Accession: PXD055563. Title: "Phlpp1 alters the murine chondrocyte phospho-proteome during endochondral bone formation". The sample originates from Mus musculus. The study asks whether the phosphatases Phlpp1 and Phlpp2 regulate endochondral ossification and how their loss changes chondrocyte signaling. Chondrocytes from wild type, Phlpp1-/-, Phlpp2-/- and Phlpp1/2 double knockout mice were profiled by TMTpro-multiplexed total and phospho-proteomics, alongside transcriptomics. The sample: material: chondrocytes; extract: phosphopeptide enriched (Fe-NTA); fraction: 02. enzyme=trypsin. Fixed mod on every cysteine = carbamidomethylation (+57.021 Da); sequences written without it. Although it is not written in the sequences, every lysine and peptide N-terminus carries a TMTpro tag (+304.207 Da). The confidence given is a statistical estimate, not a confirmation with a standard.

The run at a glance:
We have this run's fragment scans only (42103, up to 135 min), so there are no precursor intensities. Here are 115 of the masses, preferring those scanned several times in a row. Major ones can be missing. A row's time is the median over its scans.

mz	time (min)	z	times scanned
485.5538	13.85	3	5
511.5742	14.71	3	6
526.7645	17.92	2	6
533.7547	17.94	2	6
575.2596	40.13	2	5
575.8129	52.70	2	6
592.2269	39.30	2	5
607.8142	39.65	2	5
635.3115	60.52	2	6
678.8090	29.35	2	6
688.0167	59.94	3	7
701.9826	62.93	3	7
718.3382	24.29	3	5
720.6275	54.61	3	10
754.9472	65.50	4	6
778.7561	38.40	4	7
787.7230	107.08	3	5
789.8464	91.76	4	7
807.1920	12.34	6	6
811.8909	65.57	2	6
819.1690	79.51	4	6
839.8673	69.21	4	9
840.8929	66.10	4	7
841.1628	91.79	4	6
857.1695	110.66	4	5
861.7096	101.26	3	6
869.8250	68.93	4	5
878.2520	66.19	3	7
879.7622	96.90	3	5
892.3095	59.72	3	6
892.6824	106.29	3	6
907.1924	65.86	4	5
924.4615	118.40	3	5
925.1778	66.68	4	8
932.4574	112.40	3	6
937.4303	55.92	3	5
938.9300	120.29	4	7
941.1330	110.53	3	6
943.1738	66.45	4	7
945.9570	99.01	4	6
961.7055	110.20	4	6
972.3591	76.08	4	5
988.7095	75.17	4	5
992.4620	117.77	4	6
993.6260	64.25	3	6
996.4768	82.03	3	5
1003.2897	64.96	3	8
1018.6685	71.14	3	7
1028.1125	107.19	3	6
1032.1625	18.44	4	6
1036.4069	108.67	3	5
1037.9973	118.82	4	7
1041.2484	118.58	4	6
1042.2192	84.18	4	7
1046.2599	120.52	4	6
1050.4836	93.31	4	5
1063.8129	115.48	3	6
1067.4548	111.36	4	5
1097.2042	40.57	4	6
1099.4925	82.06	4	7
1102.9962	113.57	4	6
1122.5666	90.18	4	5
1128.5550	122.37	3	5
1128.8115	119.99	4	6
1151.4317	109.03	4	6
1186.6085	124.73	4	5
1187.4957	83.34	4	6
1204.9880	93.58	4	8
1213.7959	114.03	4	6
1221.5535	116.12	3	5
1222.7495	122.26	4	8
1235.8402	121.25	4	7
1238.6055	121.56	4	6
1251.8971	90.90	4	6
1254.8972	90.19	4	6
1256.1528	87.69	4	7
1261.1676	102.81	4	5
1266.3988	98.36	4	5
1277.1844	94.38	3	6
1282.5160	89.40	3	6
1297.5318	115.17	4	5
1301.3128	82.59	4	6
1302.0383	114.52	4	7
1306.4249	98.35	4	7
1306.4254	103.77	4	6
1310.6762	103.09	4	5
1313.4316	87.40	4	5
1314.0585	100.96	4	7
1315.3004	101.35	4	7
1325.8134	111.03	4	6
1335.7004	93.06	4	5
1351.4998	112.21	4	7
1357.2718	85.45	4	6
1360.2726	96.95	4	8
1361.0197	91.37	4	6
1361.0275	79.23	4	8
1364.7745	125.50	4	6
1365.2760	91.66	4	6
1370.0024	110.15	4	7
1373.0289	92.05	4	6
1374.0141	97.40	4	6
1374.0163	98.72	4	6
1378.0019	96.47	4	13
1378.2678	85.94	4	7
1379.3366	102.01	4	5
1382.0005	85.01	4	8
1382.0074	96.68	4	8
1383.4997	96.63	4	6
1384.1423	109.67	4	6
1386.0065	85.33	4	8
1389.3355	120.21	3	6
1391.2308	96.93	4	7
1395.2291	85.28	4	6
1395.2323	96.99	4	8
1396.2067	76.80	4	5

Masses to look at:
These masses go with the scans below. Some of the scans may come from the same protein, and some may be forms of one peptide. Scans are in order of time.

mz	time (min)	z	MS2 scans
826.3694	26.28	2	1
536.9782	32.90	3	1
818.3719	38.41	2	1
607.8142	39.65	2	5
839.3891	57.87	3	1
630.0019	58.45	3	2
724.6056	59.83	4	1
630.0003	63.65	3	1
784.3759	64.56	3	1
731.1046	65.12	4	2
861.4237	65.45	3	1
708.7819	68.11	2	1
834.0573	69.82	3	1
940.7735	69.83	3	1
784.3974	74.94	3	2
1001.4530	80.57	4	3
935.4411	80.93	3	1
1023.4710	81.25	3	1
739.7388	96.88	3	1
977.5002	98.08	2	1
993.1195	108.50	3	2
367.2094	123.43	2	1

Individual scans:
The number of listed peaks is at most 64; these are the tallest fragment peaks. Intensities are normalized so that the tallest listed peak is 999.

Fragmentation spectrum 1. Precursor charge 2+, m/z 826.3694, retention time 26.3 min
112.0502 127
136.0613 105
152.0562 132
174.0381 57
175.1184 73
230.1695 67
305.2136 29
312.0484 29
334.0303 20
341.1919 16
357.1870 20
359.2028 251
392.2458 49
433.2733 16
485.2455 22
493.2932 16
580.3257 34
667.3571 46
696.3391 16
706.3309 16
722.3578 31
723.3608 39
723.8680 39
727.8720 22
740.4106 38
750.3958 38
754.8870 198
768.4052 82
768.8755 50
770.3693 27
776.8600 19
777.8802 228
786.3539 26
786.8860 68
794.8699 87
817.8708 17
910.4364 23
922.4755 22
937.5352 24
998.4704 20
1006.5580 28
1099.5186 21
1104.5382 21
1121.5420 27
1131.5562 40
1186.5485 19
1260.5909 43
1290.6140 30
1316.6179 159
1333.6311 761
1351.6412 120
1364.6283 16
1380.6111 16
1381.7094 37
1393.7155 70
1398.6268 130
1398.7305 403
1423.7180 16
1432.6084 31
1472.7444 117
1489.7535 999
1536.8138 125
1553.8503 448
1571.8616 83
Leading candidate: STSSTPGM[Oxidation]GS[Phospho]PSR, fairly confident, 90%
Interpreted peaks: y1 at 175.1184, y3 at 359.2028, b1 at 392.2458, b2 at 493.2932, b3 at 580.3257, b4 at 667.3571, b5 at 768.4052, b7 at 922.4755, y3-18 at 341.1919, y5-98 at 485.2455, y8-98 at 786.3539, b5-18 at 750.3958, a5 at 740.4106, whole tag at 305.2136

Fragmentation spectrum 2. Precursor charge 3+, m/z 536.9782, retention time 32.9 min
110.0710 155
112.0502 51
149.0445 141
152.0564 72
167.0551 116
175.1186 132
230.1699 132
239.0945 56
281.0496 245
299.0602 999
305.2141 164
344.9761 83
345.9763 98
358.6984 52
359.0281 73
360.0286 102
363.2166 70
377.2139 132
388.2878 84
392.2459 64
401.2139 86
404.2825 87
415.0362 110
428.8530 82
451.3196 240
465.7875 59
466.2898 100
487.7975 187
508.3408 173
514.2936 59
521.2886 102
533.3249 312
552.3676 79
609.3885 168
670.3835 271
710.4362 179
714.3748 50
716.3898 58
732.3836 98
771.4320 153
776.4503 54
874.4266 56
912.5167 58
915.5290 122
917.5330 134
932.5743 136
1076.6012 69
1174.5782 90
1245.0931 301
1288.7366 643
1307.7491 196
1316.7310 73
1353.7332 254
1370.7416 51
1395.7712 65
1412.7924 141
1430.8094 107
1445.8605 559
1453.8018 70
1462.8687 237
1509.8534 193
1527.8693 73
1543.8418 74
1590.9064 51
Leading candidate: VEHTQTGTK, confident, 99%
Interpreted peaks: y1 at 451.3196, y2 at 552.3676, y3 at 609.3885, y4 at 710.4362, y7 at 1076.6012, b1 at 404.2825, b2 at 533.3249, b3 at 670.3835, b4 at 771.4320, b4-18^2 at 377.2139, imm H at 110.0710, whole tag at 305.2141

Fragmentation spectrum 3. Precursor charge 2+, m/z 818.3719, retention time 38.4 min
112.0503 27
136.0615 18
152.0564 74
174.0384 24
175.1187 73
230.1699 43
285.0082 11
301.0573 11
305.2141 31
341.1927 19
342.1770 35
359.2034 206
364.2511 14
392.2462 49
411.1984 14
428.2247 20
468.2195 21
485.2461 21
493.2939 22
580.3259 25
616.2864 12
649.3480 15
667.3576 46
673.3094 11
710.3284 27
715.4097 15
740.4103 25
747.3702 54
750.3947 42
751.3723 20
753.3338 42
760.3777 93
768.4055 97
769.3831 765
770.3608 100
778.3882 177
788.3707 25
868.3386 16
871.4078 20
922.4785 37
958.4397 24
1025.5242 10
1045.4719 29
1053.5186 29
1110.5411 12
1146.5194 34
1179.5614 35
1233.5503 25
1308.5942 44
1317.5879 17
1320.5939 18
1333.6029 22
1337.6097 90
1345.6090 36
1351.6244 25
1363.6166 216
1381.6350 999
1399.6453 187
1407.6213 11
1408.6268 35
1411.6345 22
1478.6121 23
Against scan 1, this peptide measures about 16.00 Da lighter. Recurring here: scan 1's b1, b2, b3, b4, b5, b7, y1 and y3.
Leading candidate: STSSTPGMGS[Phospho]PSR, confident, 99%
Interpreted peaks: y1 at 175.1187, y3 at 359.2034, y8 at 868.3386, b1 at 392.2462, b2 at 493.2939, b3 at 580.3259, b4 at 667.3576, b5 at 768.4055, b7 at 922.4785, b8 at 1053.5186, b9 at 1110.5411, y3-18 at 341.1927, y3-17 at 342.1770, y4-98 at 428.2247, y5-98 at 485.2461, y6-98 at 616.2864, y7-98 at 673.3094, y8-98 at 770.3608, y9-98 at 871.4078, y10-98 at 958.4397, y11-98 at 1045.4719, y12-98 at 1146.5194, b4-18 at 649.3480, b5-18 at 750.3947, b10-98 at 1179.5614, a1 at 364.2511, a5 at 740.4103, a8 at 1025.5242, precursor-98^2 at 769.3831, whole tag at 305.2141

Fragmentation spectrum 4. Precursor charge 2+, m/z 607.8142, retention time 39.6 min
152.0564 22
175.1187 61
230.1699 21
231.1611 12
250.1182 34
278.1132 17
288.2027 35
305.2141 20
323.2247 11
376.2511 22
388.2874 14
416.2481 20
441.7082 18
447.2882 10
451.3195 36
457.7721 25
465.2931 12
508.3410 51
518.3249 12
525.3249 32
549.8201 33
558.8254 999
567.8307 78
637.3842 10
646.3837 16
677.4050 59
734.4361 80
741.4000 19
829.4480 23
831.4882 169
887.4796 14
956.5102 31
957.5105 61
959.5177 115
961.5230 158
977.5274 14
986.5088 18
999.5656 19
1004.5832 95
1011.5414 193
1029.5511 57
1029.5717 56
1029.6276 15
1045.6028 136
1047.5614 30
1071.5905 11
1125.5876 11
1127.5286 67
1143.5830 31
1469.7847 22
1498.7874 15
Leading candidate: AAAGAGGS[Phospho]LR, confident, 99%
Interpreted peaks: y1 at 175.1187, y2 at 288.2027, b1 at 376.2511, b2 at 447.2882, b3 at 518.3249, b5 at 646.3837, y9-98 at 741.4000, b8-98 at 829.4480, precursor-98^2 at 558.8254, whole tag at 305.2141

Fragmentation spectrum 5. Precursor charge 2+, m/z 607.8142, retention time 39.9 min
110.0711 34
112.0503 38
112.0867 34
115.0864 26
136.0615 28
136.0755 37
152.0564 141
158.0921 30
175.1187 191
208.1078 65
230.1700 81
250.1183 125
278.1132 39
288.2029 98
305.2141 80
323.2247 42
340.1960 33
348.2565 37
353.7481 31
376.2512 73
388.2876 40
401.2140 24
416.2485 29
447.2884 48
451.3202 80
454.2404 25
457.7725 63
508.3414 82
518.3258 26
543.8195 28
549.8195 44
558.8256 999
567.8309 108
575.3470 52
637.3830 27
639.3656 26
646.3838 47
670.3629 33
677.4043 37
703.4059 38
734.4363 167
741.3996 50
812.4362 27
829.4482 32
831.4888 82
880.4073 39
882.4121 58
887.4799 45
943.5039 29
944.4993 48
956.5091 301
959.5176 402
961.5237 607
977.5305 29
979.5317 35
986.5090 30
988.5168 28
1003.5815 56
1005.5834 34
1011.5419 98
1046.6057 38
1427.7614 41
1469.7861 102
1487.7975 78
Same precursor as scan 4 and at about the same time. The peaks in common include that scan's b1, b2, b3, b5, y1 and y2.
Leading candidate: AAAGAGGS[Phospho]LR, confident, 99%
Interpreted peaks: y1 at 175.1187, y2 at 288.2029, b1 at 376.2512, b2 at 447.2884, b3 at 518.3258, b4 at 575.3470, b5 at 646.3838, b6 at 703.4059, y1-17 at 158.0921, y8-98 at 670.3629, y9-98 at 741.3996, b8-98 at 829.4482, a1 at 348.2565, precursor-98^2 at 558.8256, imm R-17 at 112.0867, whole tag at 305.2141

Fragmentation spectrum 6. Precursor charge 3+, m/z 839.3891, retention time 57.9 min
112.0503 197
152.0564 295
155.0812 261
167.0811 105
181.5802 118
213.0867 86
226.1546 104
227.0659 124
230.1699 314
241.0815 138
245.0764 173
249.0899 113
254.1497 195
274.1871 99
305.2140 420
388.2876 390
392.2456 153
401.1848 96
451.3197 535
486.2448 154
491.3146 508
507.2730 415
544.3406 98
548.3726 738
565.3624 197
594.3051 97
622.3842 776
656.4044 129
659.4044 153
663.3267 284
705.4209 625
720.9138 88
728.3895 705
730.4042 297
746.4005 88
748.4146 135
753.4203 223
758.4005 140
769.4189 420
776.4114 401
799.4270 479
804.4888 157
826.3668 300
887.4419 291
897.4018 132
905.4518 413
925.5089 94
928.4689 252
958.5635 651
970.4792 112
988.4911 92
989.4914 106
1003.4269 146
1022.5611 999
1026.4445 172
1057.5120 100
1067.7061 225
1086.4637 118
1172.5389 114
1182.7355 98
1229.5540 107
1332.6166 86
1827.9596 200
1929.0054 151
Leading candidate: SDSS[Phospho]LETM[Oxidation]ENPGVM[Oxidation]GNK, confident, 98%
Interpreted peaks: y1 at 451.3197, y2 at 565.3624, y3 at 622.3842, y4 at 769.4189, y6 at 925.5089, y7 at 1022.5611, b1 at 392.2456, b2 at 507.2730, b3 at 594.3051, b6 at 1003.4269, y4-64 at 705.4209, y5-64 at 804.4888, y7-64 at 958.5635, b4-98 at 663.3267, b5-98 at 776.4114, b6-98 at 905.4518, b7-18 at 1086.4637, internal PGV at 254.1497, internal PGVM[Oxidation] at 401.1848, whole tag at 305.2140

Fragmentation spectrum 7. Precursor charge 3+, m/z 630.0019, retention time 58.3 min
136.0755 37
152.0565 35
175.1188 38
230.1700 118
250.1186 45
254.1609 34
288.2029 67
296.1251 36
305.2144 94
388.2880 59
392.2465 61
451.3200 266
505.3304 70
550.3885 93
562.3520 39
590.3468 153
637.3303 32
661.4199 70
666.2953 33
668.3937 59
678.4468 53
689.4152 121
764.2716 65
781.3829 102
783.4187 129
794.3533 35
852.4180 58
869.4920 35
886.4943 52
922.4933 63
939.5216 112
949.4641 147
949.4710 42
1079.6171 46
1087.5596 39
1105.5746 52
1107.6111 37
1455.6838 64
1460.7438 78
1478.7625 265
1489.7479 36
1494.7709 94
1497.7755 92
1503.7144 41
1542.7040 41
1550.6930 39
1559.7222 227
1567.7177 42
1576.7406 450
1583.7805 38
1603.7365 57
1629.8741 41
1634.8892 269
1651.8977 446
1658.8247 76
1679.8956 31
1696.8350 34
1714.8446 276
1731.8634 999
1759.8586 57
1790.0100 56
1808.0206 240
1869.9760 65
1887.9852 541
Leading candidate: SLYDRPASY[Phospho]K, confident, 99%
Interpreted peaks: y1 at 451.3200, y3 at 781.3829, y4 at 852.4180, y5 at 949.4710, y6 at 1105.5746, b1 at 392.2465, b2 at 505.3304, b3 at 668.3937, b4 at 783.4187, b5 at 939.5216, b7 at 1107.6111, y6-18 at 1087.5596, b5-17 at 922.4933, a7 at 1079.6171, precursor at 1887.9852, imm Y at 136.0755, whole tag at 305.2144

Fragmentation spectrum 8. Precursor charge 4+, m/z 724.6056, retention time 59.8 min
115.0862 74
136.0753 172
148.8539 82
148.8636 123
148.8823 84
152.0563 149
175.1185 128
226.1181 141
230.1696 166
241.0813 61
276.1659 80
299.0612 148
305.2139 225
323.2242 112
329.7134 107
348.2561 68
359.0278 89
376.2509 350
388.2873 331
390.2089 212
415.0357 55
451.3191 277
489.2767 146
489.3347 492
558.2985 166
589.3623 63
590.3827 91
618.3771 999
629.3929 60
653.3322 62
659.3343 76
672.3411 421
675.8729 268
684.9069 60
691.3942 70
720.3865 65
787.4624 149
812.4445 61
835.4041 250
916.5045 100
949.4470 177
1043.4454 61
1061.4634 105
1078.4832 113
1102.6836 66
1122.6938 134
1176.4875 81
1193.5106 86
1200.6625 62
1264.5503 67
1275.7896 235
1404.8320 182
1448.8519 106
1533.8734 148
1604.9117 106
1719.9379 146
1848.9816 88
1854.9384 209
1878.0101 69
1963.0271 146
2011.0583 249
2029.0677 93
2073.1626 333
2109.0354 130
Leading candidate: AIEPQKEEADENYNS[Phospho]VNTR, confident, 99%
Interpreted peaks: y1 at 175.1185, y2 at 276.1659, y3 at 390.2089, y4 at 489.2767, b1 at 376.2509, b2 at 489.3347, b3 at 618.3771, b6 at 1275.7896, b7 at 1404.8320, b8 at 1533.8734, b9 at 1604.9117, b10 at 1719.9379, b11 at 1848.9816, b12 at 1963.0271, y5-98 at 558.2985, y6-98 at 672.3411, y7-98 at 835.4041, y8-98 at 949.4470, y9-98 at 1078.4832, y10-98 at 1193.5106, y11-98 at 1264.5503, b6-18^2 at 629.3929, a1 at 348.2561, a3 at 590.3827, internal PQ at 226.1181, internal KEE at 691.3942, internal EPQK at 787.4624, internal PQKEE at 916.5045, imm Y at 136.0753, whole tag at 305.2139

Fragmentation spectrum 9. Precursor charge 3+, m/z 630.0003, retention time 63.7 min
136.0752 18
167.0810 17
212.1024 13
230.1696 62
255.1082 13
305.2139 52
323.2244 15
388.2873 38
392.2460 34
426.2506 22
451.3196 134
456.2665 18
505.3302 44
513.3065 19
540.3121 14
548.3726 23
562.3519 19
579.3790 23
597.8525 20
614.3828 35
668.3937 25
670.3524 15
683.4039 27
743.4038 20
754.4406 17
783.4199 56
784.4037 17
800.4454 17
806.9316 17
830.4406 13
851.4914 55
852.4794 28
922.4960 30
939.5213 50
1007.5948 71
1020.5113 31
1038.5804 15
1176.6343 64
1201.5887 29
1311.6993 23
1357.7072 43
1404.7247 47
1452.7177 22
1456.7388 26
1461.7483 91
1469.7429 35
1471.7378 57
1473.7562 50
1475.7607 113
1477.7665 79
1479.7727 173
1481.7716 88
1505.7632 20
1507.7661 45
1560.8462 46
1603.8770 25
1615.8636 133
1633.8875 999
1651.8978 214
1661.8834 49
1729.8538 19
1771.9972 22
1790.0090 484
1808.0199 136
The same precursor as scan 7, but 5 min later. A modification may sit on another residue here, which would move the fragments between the two sites. Recurring here: that scan's b1, b2, b3, b4, b5 and y1.
Leading candidate: SLYDRPAS[Phospho]YK, confident, 99%
Interpreted peaks: y1 at 451.3196, y2 at 614.3828, b1 at 392.2460, b2 at 505.3302, b3 at 668.3937, b4 at 783.4199, b5 at 939.5213, y3-98 at 683.4039, y4-98 at 754.4406, y5-98 at 851.4914, y5-98^2 at 426.2506, y6-98 at 1007.5948, b5-17 at 922.4960, b8-98 at 1176.6343, b9-98^2 at 670.3524, imm Y at 136.0752, whole tag at 305.2139

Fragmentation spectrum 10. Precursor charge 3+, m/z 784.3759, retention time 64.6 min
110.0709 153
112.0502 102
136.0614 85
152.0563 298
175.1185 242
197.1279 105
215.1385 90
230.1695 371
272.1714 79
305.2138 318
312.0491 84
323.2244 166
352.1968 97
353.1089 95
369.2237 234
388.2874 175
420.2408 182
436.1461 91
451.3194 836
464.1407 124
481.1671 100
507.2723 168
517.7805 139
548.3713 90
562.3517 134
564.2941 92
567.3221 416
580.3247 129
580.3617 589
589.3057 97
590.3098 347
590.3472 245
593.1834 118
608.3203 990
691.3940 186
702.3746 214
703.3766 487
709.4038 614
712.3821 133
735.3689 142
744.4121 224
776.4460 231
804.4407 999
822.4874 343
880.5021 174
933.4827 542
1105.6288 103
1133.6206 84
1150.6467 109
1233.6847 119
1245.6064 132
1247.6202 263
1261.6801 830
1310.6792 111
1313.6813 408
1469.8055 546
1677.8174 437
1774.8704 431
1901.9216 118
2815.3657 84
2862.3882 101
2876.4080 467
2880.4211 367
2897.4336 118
Leading candidate: DSTPVEES[Phospho]NGELEEK, confident, 99%
Interpreted peaks: y1 at 451.3194, y2 at 580.3617, y3 at 709.4038, y4 at 822.4874, b1 at 420.2408, b2 at 507.2723, b3 at 608.3203, b5 at 804.4407, b6 at 933.4827, y2-18 at 562.3517, y3-18 at 691.3940, b3-18 at 590.3098, a3 at 580.3247, a5 at 776.4460, whole tag at 305.2138

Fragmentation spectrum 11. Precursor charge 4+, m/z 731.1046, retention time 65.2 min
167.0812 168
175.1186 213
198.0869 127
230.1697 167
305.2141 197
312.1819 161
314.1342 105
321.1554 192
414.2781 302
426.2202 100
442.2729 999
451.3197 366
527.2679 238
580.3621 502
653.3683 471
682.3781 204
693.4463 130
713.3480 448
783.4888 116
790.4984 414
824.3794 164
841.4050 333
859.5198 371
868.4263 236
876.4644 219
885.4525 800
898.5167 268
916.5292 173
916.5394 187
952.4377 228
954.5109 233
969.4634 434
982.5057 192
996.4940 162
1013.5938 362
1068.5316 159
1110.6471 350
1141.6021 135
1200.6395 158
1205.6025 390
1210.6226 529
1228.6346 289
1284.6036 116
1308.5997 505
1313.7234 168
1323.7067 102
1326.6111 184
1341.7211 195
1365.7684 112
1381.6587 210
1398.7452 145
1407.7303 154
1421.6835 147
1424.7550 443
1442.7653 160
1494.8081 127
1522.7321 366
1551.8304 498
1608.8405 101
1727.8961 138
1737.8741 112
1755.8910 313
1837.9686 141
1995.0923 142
Leading candidate: RRPS[Phospho]DENSITPSEVQQWTNHR, tentative, 55% or RRPSDENS[Phospho]ITPSEVQQWTNHR, doubtful, 25% or RRPSDENSIT[Phospho]PSEVQQWTNHR, doubtful, 15%
Interpreted peaks for the first candidate: y1 at 175.1186, y3 at 426.2202, y4 at 527.2679, y5 at 713.3480, y6 at 841.4050, y7 at 969.4634, y8 at 1068.5316, y10 at 1284.6036, y11 at 1381.6587, b5 at 996.4940, b8 at 1326.6111, y6-17 at 824.3794, y7-17 at 952.4377, b4-98 at 783.4888, b5-98 at 898.5167, b7-98 at 1141.6021, b8-98 at 1228.6346, b8-18 at 1308.5997, b9-98 at 1341.7211, b9-18 at 1421.6835, b10-98 at 1442.7653, b10-18 at 1522.7321, b13-98 at 1755.8910, internal PSE at 314.1342, whole tag at 305.2141

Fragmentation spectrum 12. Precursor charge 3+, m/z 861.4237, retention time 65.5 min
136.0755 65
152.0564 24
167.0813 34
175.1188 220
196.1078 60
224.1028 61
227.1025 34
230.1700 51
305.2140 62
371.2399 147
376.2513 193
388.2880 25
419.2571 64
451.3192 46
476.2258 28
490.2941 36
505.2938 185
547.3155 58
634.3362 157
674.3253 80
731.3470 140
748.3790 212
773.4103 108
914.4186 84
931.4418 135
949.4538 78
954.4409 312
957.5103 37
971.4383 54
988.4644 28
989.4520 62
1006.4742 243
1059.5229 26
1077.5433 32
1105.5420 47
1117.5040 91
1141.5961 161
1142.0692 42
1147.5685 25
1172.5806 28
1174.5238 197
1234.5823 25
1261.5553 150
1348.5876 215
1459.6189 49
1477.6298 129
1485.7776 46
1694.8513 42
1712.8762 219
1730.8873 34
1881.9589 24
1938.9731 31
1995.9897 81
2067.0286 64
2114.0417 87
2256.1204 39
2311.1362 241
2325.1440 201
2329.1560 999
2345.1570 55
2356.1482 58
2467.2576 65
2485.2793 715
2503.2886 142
Leading candidate: NAGPEPETSRPSPLGSYS[Phospho]PVR, fairly confident, 85%
Interpreted peaks: y1 at 175.1188, y3 at 371.2399, b1 at 419.2571, b2 at 490.2941, b3 at 547.3155, b5 at 773.4103, b16 at 1881.9589, y9-98 at 957.5103, y11-98 at 1141.5961, y14-98 at 1485.7776, b18-98 at 2114.0417, imm Y at 136.0755, whole tag at 305.2140

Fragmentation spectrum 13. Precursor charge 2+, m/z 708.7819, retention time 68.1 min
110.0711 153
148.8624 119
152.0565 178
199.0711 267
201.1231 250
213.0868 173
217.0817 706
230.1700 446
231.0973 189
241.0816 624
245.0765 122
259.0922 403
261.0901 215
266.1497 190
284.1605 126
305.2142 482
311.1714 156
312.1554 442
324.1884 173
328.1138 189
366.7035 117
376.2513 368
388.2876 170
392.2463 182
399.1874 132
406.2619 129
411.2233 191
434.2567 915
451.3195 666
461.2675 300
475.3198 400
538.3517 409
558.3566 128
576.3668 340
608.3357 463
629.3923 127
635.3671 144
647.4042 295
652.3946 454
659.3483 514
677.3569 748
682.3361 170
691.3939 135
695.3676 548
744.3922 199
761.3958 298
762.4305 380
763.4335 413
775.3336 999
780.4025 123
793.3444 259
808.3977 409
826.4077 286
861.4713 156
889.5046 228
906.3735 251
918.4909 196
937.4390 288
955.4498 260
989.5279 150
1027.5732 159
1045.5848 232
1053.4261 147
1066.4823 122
Leading candidate: SS[Phospho]FSMEEES, confident, 98%
Interpreted peaks: b1 at 392.2463, b4 at 793.3444, b6 at 1053.4261, y2-18 at 217.0817, b2-98 at 461.2675, b3-98 at 608.3357, b4-98 at 695.3676, b4-18 at 775.3336, b5-98 at 826.4077, b5-18 at 906.3735, b6-98 at 955.4498, whole tag at 305.2142

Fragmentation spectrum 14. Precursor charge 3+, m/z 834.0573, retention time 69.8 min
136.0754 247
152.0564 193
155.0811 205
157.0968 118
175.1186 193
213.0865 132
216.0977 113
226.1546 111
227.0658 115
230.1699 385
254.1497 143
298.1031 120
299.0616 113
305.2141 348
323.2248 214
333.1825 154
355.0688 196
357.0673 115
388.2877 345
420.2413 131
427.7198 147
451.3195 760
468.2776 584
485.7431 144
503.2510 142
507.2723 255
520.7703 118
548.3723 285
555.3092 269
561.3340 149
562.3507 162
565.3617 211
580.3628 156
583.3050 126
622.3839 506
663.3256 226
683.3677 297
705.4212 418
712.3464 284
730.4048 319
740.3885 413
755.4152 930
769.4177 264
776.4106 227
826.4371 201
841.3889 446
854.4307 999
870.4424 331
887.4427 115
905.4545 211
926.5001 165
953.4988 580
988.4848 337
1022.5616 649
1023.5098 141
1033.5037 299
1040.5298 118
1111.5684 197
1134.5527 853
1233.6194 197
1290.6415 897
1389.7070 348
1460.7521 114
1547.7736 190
Relative to scan 6, the neutral mass is about 16.00 Da lighter. Shared peaks include that scan's b2, y1, y2, y3, y4 and y7.
Leading candidate: SDSS[Phospho]LETMENPGVM[Oxidation]GNK, tentative, 60% or SDS[Phospho]SLETMENPGVM[Oxidation]GNK, doubtful, 35%
Interpreted peaks for the first candidate: y1 at 451.3195, y2 at 565.3617, y3 at 622.3839, y4 at 769.4177, y7 at 1022.5616, y13^2 at 870.4424, b2 at 507.2723, y4-64 at 705.4212, b4-98 at 663.3256, b5-98 at 776.4106, b6-98 at 905.4545, whole tag at 305.2141

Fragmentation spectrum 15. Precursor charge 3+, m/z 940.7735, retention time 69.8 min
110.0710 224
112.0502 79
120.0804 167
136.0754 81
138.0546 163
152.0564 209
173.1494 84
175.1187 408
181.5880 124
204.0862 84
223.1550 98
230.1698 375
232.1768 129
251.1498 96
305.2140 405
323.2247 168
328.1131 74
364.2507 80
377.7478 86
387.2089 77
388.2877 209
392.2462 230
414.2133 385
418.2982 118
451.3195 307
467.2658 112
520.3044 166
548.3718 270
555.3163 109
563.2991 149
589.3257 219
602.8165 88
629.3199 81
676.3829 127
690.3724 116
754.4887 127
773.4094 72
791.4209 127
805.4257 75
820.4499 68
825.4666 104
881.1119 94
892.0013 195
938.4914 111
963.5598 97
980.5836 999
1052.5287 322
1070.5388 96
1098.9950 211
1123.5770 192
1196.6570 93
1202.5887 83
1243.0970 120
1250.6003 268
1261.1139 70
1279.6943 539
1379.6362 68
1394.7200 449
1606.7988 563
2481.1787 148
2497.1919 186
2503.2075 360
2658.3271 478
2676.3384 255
Leading candidate: SQS[Phospho]TTFNPDDM[Oxidation]SEPEFKR, leaning, 65% or SQST[Phospho]TFNPDDM[Oxidation]SEPEFKR, doubtful, 15% or SQSTT[Phospho]FNPDDM[Oxidation]SEPEFKR, doubtful, 15%
Interpreted peaks for the first candidate: y1 at 175.1187, y3 at 754.4887, y3^2 at 377.7478, y5 at 980.5836, y6^2 at 555.3163, y7 at 1196.6570, b1 at 392.2462, b2 at 520.3044, y5-17 at 963.5598, y8-64 at 1279.6943, y9-64 at 1394.7200, y11-64 at 1606.7988, b3-98 at 589.3257, b4-98 at 690.3724, b5-98 at 791.4209, b6-98 at 938.4914, b7-98 at 1052.5287, b10-98 at 1379.6362, a1 at 364.2507, internal PDD at 328.1131, imm F at 120.0804, whole tag at 305.2140

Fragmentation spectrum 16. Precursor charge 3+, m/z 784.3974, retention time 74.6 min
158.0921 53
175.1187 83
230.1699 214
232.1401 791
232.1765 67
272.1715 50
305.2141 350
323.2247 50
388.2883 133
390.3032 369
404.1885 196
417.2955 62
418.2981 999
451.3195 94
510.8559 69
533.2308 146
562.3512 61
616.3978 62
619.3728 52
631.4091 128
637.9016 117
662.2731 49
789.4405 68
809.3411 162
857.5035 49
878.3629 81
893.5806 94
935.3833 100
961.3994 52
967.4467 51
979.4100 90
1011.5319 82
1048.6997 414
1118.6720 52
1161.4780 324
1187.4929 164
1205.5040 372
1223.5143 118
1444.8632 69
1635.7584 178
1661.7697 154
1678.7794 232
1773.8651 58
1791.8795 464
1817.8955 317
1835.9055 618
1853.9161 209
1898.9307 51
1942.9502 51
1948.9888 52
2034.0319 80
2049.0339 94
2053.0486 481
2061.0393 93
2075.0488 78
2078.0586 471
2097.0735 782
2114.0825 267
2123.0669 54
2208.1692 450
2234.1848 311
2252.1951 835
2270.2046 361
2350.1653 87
Leading candidate: LPTKPETS[Phospho]FEEGDGR, fairly confident, 90% or LPTKPET[Phospho]SFEEGDGR, doubtful, 10%
Interpreted peaks for the first candidate: y1 at 175.1187, y2 at 232.1401, y4 at 404.1885, y5 at 533.2308, y6 at 662.2731, y7 at 809.3411, y14^2 at 967.4467, b1 at 418.2981, b3 at 616.3978, b4 at 1048.6997, b6^2 at 637.9016, y1-17 at 158.0921, y8-98 at 878.3629, y9-98 at 979.4100, y11-98 at 1205.5040, y14-98 at 1835.9055, b8-98 at 1444.8632, b13-98^2 at 1011.5319, a1 at 390.3032, internal PTK at 631.4091, internal PTKPE at 857.5035, whole tag at 305.2141

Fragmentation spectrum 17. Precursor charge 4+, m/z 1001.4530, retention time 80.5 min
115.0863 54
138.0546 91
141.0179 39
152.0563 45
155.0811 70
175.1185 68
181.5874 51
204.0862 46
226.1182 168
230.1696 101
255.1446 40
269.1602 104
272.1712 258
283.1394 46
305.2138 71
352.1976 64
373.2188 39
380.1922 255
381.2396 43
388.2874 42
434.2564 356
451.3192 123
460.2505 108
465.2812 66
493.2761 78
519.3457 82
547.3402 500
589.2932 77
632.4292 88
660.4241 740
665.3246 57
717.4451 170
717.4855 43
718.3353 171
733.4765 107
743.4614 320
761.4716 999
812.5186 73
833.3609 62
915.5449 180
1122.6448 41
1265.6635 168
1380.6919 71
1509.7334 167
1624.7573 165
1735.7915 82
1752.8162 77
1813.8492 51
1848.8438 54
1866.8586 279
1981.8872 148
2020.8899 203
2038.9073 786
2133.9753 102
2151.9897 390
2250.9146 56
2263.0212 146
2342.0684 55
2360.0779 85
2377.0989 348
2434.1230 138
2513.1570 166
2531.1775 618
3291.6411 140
Leading candidate: none found

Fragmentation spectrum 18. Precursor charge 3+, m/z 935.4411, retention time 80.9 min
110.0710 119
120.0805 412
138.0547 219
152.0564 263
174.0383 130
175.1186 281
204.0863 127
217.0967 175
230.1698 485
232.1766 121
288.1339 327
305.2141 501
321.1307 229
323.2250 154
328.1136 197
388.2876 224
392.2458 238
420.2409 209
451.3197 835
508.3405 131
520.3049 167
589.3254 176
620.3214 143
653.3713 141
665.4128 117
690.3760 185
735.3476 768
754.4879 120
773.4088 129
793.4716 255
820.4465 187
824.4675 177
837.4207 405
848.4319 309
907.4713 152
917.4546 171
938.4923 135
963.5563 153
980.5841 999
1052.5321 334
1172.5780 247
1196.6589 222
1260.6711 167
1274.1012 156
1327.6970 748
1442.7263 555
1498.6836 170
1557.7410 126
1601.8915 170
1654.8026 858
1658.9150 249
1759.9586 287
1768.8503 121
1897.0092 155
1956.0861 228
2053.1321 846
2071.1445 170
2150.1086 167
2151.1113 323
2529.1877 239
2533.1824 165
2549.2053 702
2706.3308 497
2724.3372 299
Leading candidate: SQS[Phospho]TTFNPDDMSEPEFKR, leaning, 65% or SQST[Phospho]TFNPDDMSEPEFKR, doubtful, 20% or SQSTT[Phospho]FNPDDMSEPEFKR, doubtful, 10%
Interpreted peaks for the first candidate: y1 at 175.1186, y3 at 754.4879, y5 at 980.5841, y7 at 1196.6589, y8 at 1327.6970, y9 at 1442.7263, y10 at 1557.7410, y11 at 1654.8026, y12 at 1768.8503, b1 at 392.2458, b2 at 520.3049, y5-17 at 963.5563, b3-98 at 589.3254, b4-98 at 690.3760, b6-98 at 938.4923, b7-98 at 1052.5321, internal PDD at 328.1136, imm F at 120.0805, whole tag at 305.2141

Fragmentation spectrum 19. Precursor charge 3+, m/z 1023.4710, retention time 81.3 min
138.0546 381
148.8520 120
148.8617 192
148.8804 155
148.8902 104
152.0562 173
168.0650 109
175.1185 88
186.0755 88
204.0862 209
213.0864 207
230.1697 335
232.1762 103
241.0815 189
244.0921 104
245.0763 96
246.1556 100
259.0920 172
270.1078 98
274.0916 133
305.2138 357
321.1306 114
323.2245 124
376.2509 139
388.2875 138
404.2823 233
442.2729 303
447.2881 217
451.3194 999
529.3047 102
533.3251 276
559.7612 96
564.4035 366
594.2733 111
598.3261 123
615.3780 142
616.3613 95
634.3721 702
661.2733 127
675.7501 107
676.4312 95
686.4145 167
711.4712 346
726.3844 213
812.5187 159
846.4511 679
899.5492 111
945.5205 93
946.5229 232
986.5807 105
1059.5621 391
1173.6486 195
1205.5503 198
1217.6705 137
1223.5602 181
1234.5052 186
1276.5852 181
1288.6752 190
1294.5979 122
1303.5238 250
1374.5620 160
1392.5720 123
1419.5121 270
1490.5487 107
Leading candidate: HSS[Phospho]QTS[Phospho]EESAIETGSSSSTFIK, tentative, 45% or HSSQT[Phospho]S[Phospho]EESAIETGSSSSTFIK, doubtful, 25% or HSS[Phospho]QT[Phospho]SEESAIETGSSSSTFIK, doubtful, 20%
Interpreted peaks for the first candidate: y1 at 451.3194, y2 at 564.4035, y3 at 711.4712, y4 at 812.5187, y5 at 899.5492, y6 at 986.5807, y9 at 1217.6705, b1 at 442.2729, b2 at 529.3047, b8^2 at 675.7501, b3-98 at 598.3261, b4-98 at 726.3844, b9-18 at 1419.5121, b10-18 at 1490.5487, whole tag at 305.2138

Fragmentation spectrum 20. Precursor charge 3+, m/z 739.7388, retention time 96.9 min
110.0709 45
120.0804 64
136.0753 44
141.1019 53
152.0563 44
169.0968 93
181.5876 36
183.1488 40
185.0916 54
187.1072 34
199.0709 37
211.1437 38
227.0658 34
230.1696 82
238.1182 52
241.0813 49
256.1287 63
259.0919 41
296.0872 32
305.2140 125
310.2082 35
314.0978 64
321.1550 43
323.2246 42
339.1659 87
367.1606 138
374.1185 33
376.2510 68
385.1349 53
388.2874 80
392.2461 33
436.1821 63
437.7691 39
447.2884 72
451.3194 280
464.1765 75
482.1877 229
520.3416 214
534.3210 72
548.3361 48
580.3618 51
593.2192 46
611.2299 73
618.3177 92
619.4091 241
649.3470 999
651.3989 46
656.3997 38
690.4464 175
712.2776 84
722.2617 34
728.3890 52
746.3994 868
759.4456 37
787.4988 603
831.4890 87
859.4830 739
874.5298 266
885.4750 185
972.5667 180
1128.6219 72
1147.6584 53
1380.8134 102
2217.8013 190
Leading candidate: AASDPLLSSVSPAVS[Phospho]K, confident, 99%
Interpreted peaks: y1 at 451.3194, y2 at 618.3177, y5 at 885.4750, b1 at 376.2510, b2 at 447.2884, b3 at 534.3210, b4 at 649.3470, b5 at 746.3994, b6 at 859.4830, b7 at 972.5667, y2-98 at 520.3416, y3-98 at 619.4091, y3-98^2 at 310.2082, y4-98 at 690.4464, y5-98 at 787.4988, y6-98 at 874.5298, y6-98^2 at 437.7691, y9-98 at 1147.6584, b5-18 at 728.3890, b9-18 at 1128.6219, a6 at 831.4890, internal PA-28 at 141.1019, internal PA at 169.0968, internal PL-28 at 183.1488, internal SP at 185.0916, internal SV at 187.1072, internal PL at 211.1437, internal SPA-18 at 238.1182, internal SPA at 256.1287, whole tag at 305.2140

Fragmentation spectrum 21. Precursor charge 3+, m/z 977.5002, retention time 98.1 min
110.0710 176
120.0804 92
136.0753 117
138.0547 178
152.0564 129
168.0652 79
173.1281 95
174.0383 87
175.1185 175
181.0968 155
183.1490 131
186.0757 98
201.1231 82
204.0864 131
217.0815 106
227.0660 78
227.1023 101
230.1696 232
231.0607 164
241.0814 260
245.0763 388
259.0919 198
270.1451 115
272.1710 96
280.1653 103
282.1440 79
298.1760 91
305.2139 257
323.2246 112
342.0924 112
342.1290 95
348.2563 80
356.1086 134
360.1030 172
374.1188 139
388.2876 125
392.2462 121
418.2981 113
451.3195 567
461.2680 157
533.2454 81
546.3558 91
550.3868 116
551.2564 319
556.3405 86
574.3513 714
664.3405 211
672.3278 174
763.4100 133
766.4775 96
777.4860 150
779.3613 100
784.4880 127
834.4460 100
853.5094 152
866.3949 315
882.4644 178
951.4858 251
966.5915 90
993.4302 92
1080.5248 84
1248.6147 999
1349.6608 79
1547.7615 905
Leading candidate: SS[Phospho]LPISLQATPTTPATLSASSSAGGSR isolated at M+1, fairly confident, 85%
Interpreted peaks: y1 at 175.1185, y9 at 779.3613, y10 at 866.3949, y12 at 1080.5248, y14 at 1248.6147, y15 at 1349.6608, y17 at 1547.7615, b1 at 392.2462, b3 at 672.3278, b5 at 882.4644, b2-98 at 461.2680, b3-98 at 574.3513, b5-98 at 784.4880, b6-18 at 951.4858, internal ATP at 270.1451, internal PIS-18 at 280.1653, internal PIS at 298.1760, whole tag at 305.2139

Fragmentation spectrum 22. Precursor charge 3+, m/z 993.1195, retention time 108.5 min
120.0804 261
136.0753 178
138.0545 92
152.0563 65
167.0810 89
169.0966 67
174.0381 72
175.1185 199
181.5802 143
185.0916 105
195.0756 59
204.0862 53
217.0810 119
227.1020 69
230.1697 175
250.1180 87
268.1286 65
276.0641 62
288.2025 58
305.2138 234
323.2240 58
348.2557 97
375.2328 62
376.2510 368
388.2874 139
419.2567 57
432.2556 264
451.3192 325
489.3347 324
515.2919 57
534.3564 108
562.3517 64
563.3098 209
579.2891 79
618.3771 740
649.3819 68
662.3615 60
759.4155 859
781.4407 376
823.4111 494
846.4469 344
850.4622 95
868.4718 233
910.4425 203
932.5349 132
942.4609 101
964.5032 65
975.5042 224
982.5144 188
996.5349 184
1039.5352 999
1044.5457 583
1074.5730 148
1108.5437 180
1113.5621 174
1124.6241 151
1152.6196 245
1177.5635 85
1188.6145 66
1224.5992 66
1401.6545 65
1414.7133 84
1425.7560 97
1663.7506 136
Leading candidate: ALEYSNGIFDCQS[Phospho]PTSPFM[Oxidation]GSLR, confident, 98%
Interpreted peaks: y1 at 175.1185, y2 at 288.2025, y3 at 375.2328, y4 at 432.2556, y5 at 579.2891, y7 at 823.4111, y8 at 910.4425, y10 at 1108.5437, b1 at 376.2510, b2 at 489.3347, b3 at 618.3771, b4 at 781.4407, b5 at 868.4718, b6 at 982.5144, b7 at 1039.5352, b8 at 1152.6196, b10 at 1414.7133, y5-64 at 515.2919, y6-64 at 662.3615, y7-64 at 759.4155, y8-64 at 846.4469, y10-64 at 1044.5457, y11-98 at 1177.5635, b5-18 at 850.4622, b6-18 at 964.5032, a1 at 348.2557, a8 at 1124.6241, internal SP-18 at 167.0810, internal SP at 185.0916, internal DC at 276.0641, imm F at 120.0804, imm Y at 136.0753, whole tag at 305.2138

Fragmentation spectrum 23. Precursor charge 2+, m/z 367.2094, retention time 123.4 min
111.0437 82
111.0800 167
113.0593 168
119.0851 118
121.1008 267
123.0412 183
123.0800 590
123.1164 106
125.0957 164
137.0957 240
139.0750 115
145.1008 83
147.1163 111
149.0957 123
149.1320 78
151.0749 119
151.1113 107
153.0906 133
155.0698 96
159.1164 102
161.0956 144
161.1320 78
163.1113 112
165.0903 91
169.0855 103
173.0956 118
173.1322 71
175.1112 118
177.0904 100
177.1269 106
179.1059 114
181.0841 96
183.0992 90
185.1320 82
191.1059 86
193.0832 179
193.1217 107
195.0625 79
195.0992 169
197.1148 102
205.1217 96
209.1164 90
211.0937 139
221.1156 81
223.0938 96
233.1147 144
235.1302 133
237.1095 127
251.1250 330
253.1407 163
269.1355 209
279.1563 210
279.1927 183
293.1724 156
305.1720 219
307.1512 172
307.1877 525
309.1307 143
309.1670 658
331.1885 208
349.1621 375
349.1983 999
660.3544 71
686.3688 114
Leading candidate: no reliable match

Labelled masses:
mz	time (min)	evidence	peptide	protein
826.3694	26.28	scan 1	STSSTPGM[Oxidation]GS[Phospho]PSR	Ppfibp1
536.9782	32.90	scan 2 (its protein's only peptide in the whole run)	VEHTQTGTK	Pygl (rests on one peptide)
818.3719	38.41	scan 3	STSSTPGMGS[Phospho]PSR	Ppfibp1
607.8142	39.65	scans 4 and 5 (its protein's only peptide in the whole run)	AAAGAGGS[Phospho]LR	Lzts2 (rests on one peptide)
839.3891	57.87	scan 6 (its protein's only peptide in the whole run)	SDSS[Phospho]LETM[Oxidation]ENPGVM[Oxidation]GNK	Inpp5f (rests on one peptide)
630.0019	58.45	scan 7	SLYDRPASY[Phospho]K	Pdgfra
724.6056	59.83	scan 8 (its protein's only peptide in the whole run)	AIEPQKEEADENYNS[Phospho]VNTR	Stx4 (rests on one peptide)
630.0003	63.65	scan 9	SLYDRPAS[Phospho]YK	Pdgfra
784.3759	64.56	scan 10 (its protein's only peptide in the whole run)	DSTPVEES[Phospho]NGELEEK	Trmt6 (rests on one peptide)
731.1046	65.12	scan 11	RRPS[Phospho]DENSITPSEVQQWTNHR (site uncertain)	Ppfibp1
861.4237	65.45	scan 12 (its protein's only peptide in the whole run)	NAGPEPETSRPSPLGSYS[Phospho]PVR	Rusc2 (rests on one peptide)
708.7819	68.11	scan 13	SS[Phospho]FSMEEES	Tfe3
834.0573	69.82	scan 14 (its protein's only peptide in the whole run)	SDSS[Phospho]LETMENPGVM[Oxidation]GNK (site uncertain)	Inpp5f (rests on one peptide)
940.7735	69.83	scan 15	SQS[Phospho]TTFNPDDM[Oxidation]SEPEFKR (site uncertain)	Ppfibp1
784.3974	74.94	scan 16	LPTKPETS[Phospho]FEEGDGR (site uncertain)	Ppfibp1
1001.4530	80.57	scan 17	unlabelled	-
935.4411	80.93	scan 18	SQS[Phospho]TTFNPDDMSEPEFKR (site uncertain)	Ppfibp1
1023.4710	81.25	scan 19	HSS[Phospho]QTS[Phospho]EESAIETGSSSSTFIK (site uncertain)	Pdgfra
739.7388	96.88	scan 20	AASDPLLSSVSPAVS[Phospho]K	Tfe3
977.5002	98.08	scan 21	SS[Phospho]LPISLQATPTTPATLSASSSAGGSR isolated at M+1	Tfe3
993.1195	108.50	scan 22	ALEYSNGIFDCQS[Phospho]PTSPFM[Oxidation]GSLR	Ppfibp1
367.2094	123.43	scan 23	unlabelled	-

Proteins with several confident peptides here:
- Scans 1, 3, 11, 15, 16, 18 and 22: 5 peptides of Liprin-beta-1 (Ppfibp1, Q8C8U0). These scans cover residues 25-47, 346-358, 396-410, 558-575 and 750-770 of its 969 residues.
- Scans 7, 9 and 19: 2 peptides of Platelet-derived growth factor receptor alpha (Pdgfra, P26618). These scans cover residues 760-769 and 1040-1061 of its 1089 residues.
- Scans 13, 20 and 21: 3 peptides of Transcription factor E3 (Tfe3, Q64092). These scans cover residues 76-102, 543-558 and 564-572 of its 572 residues.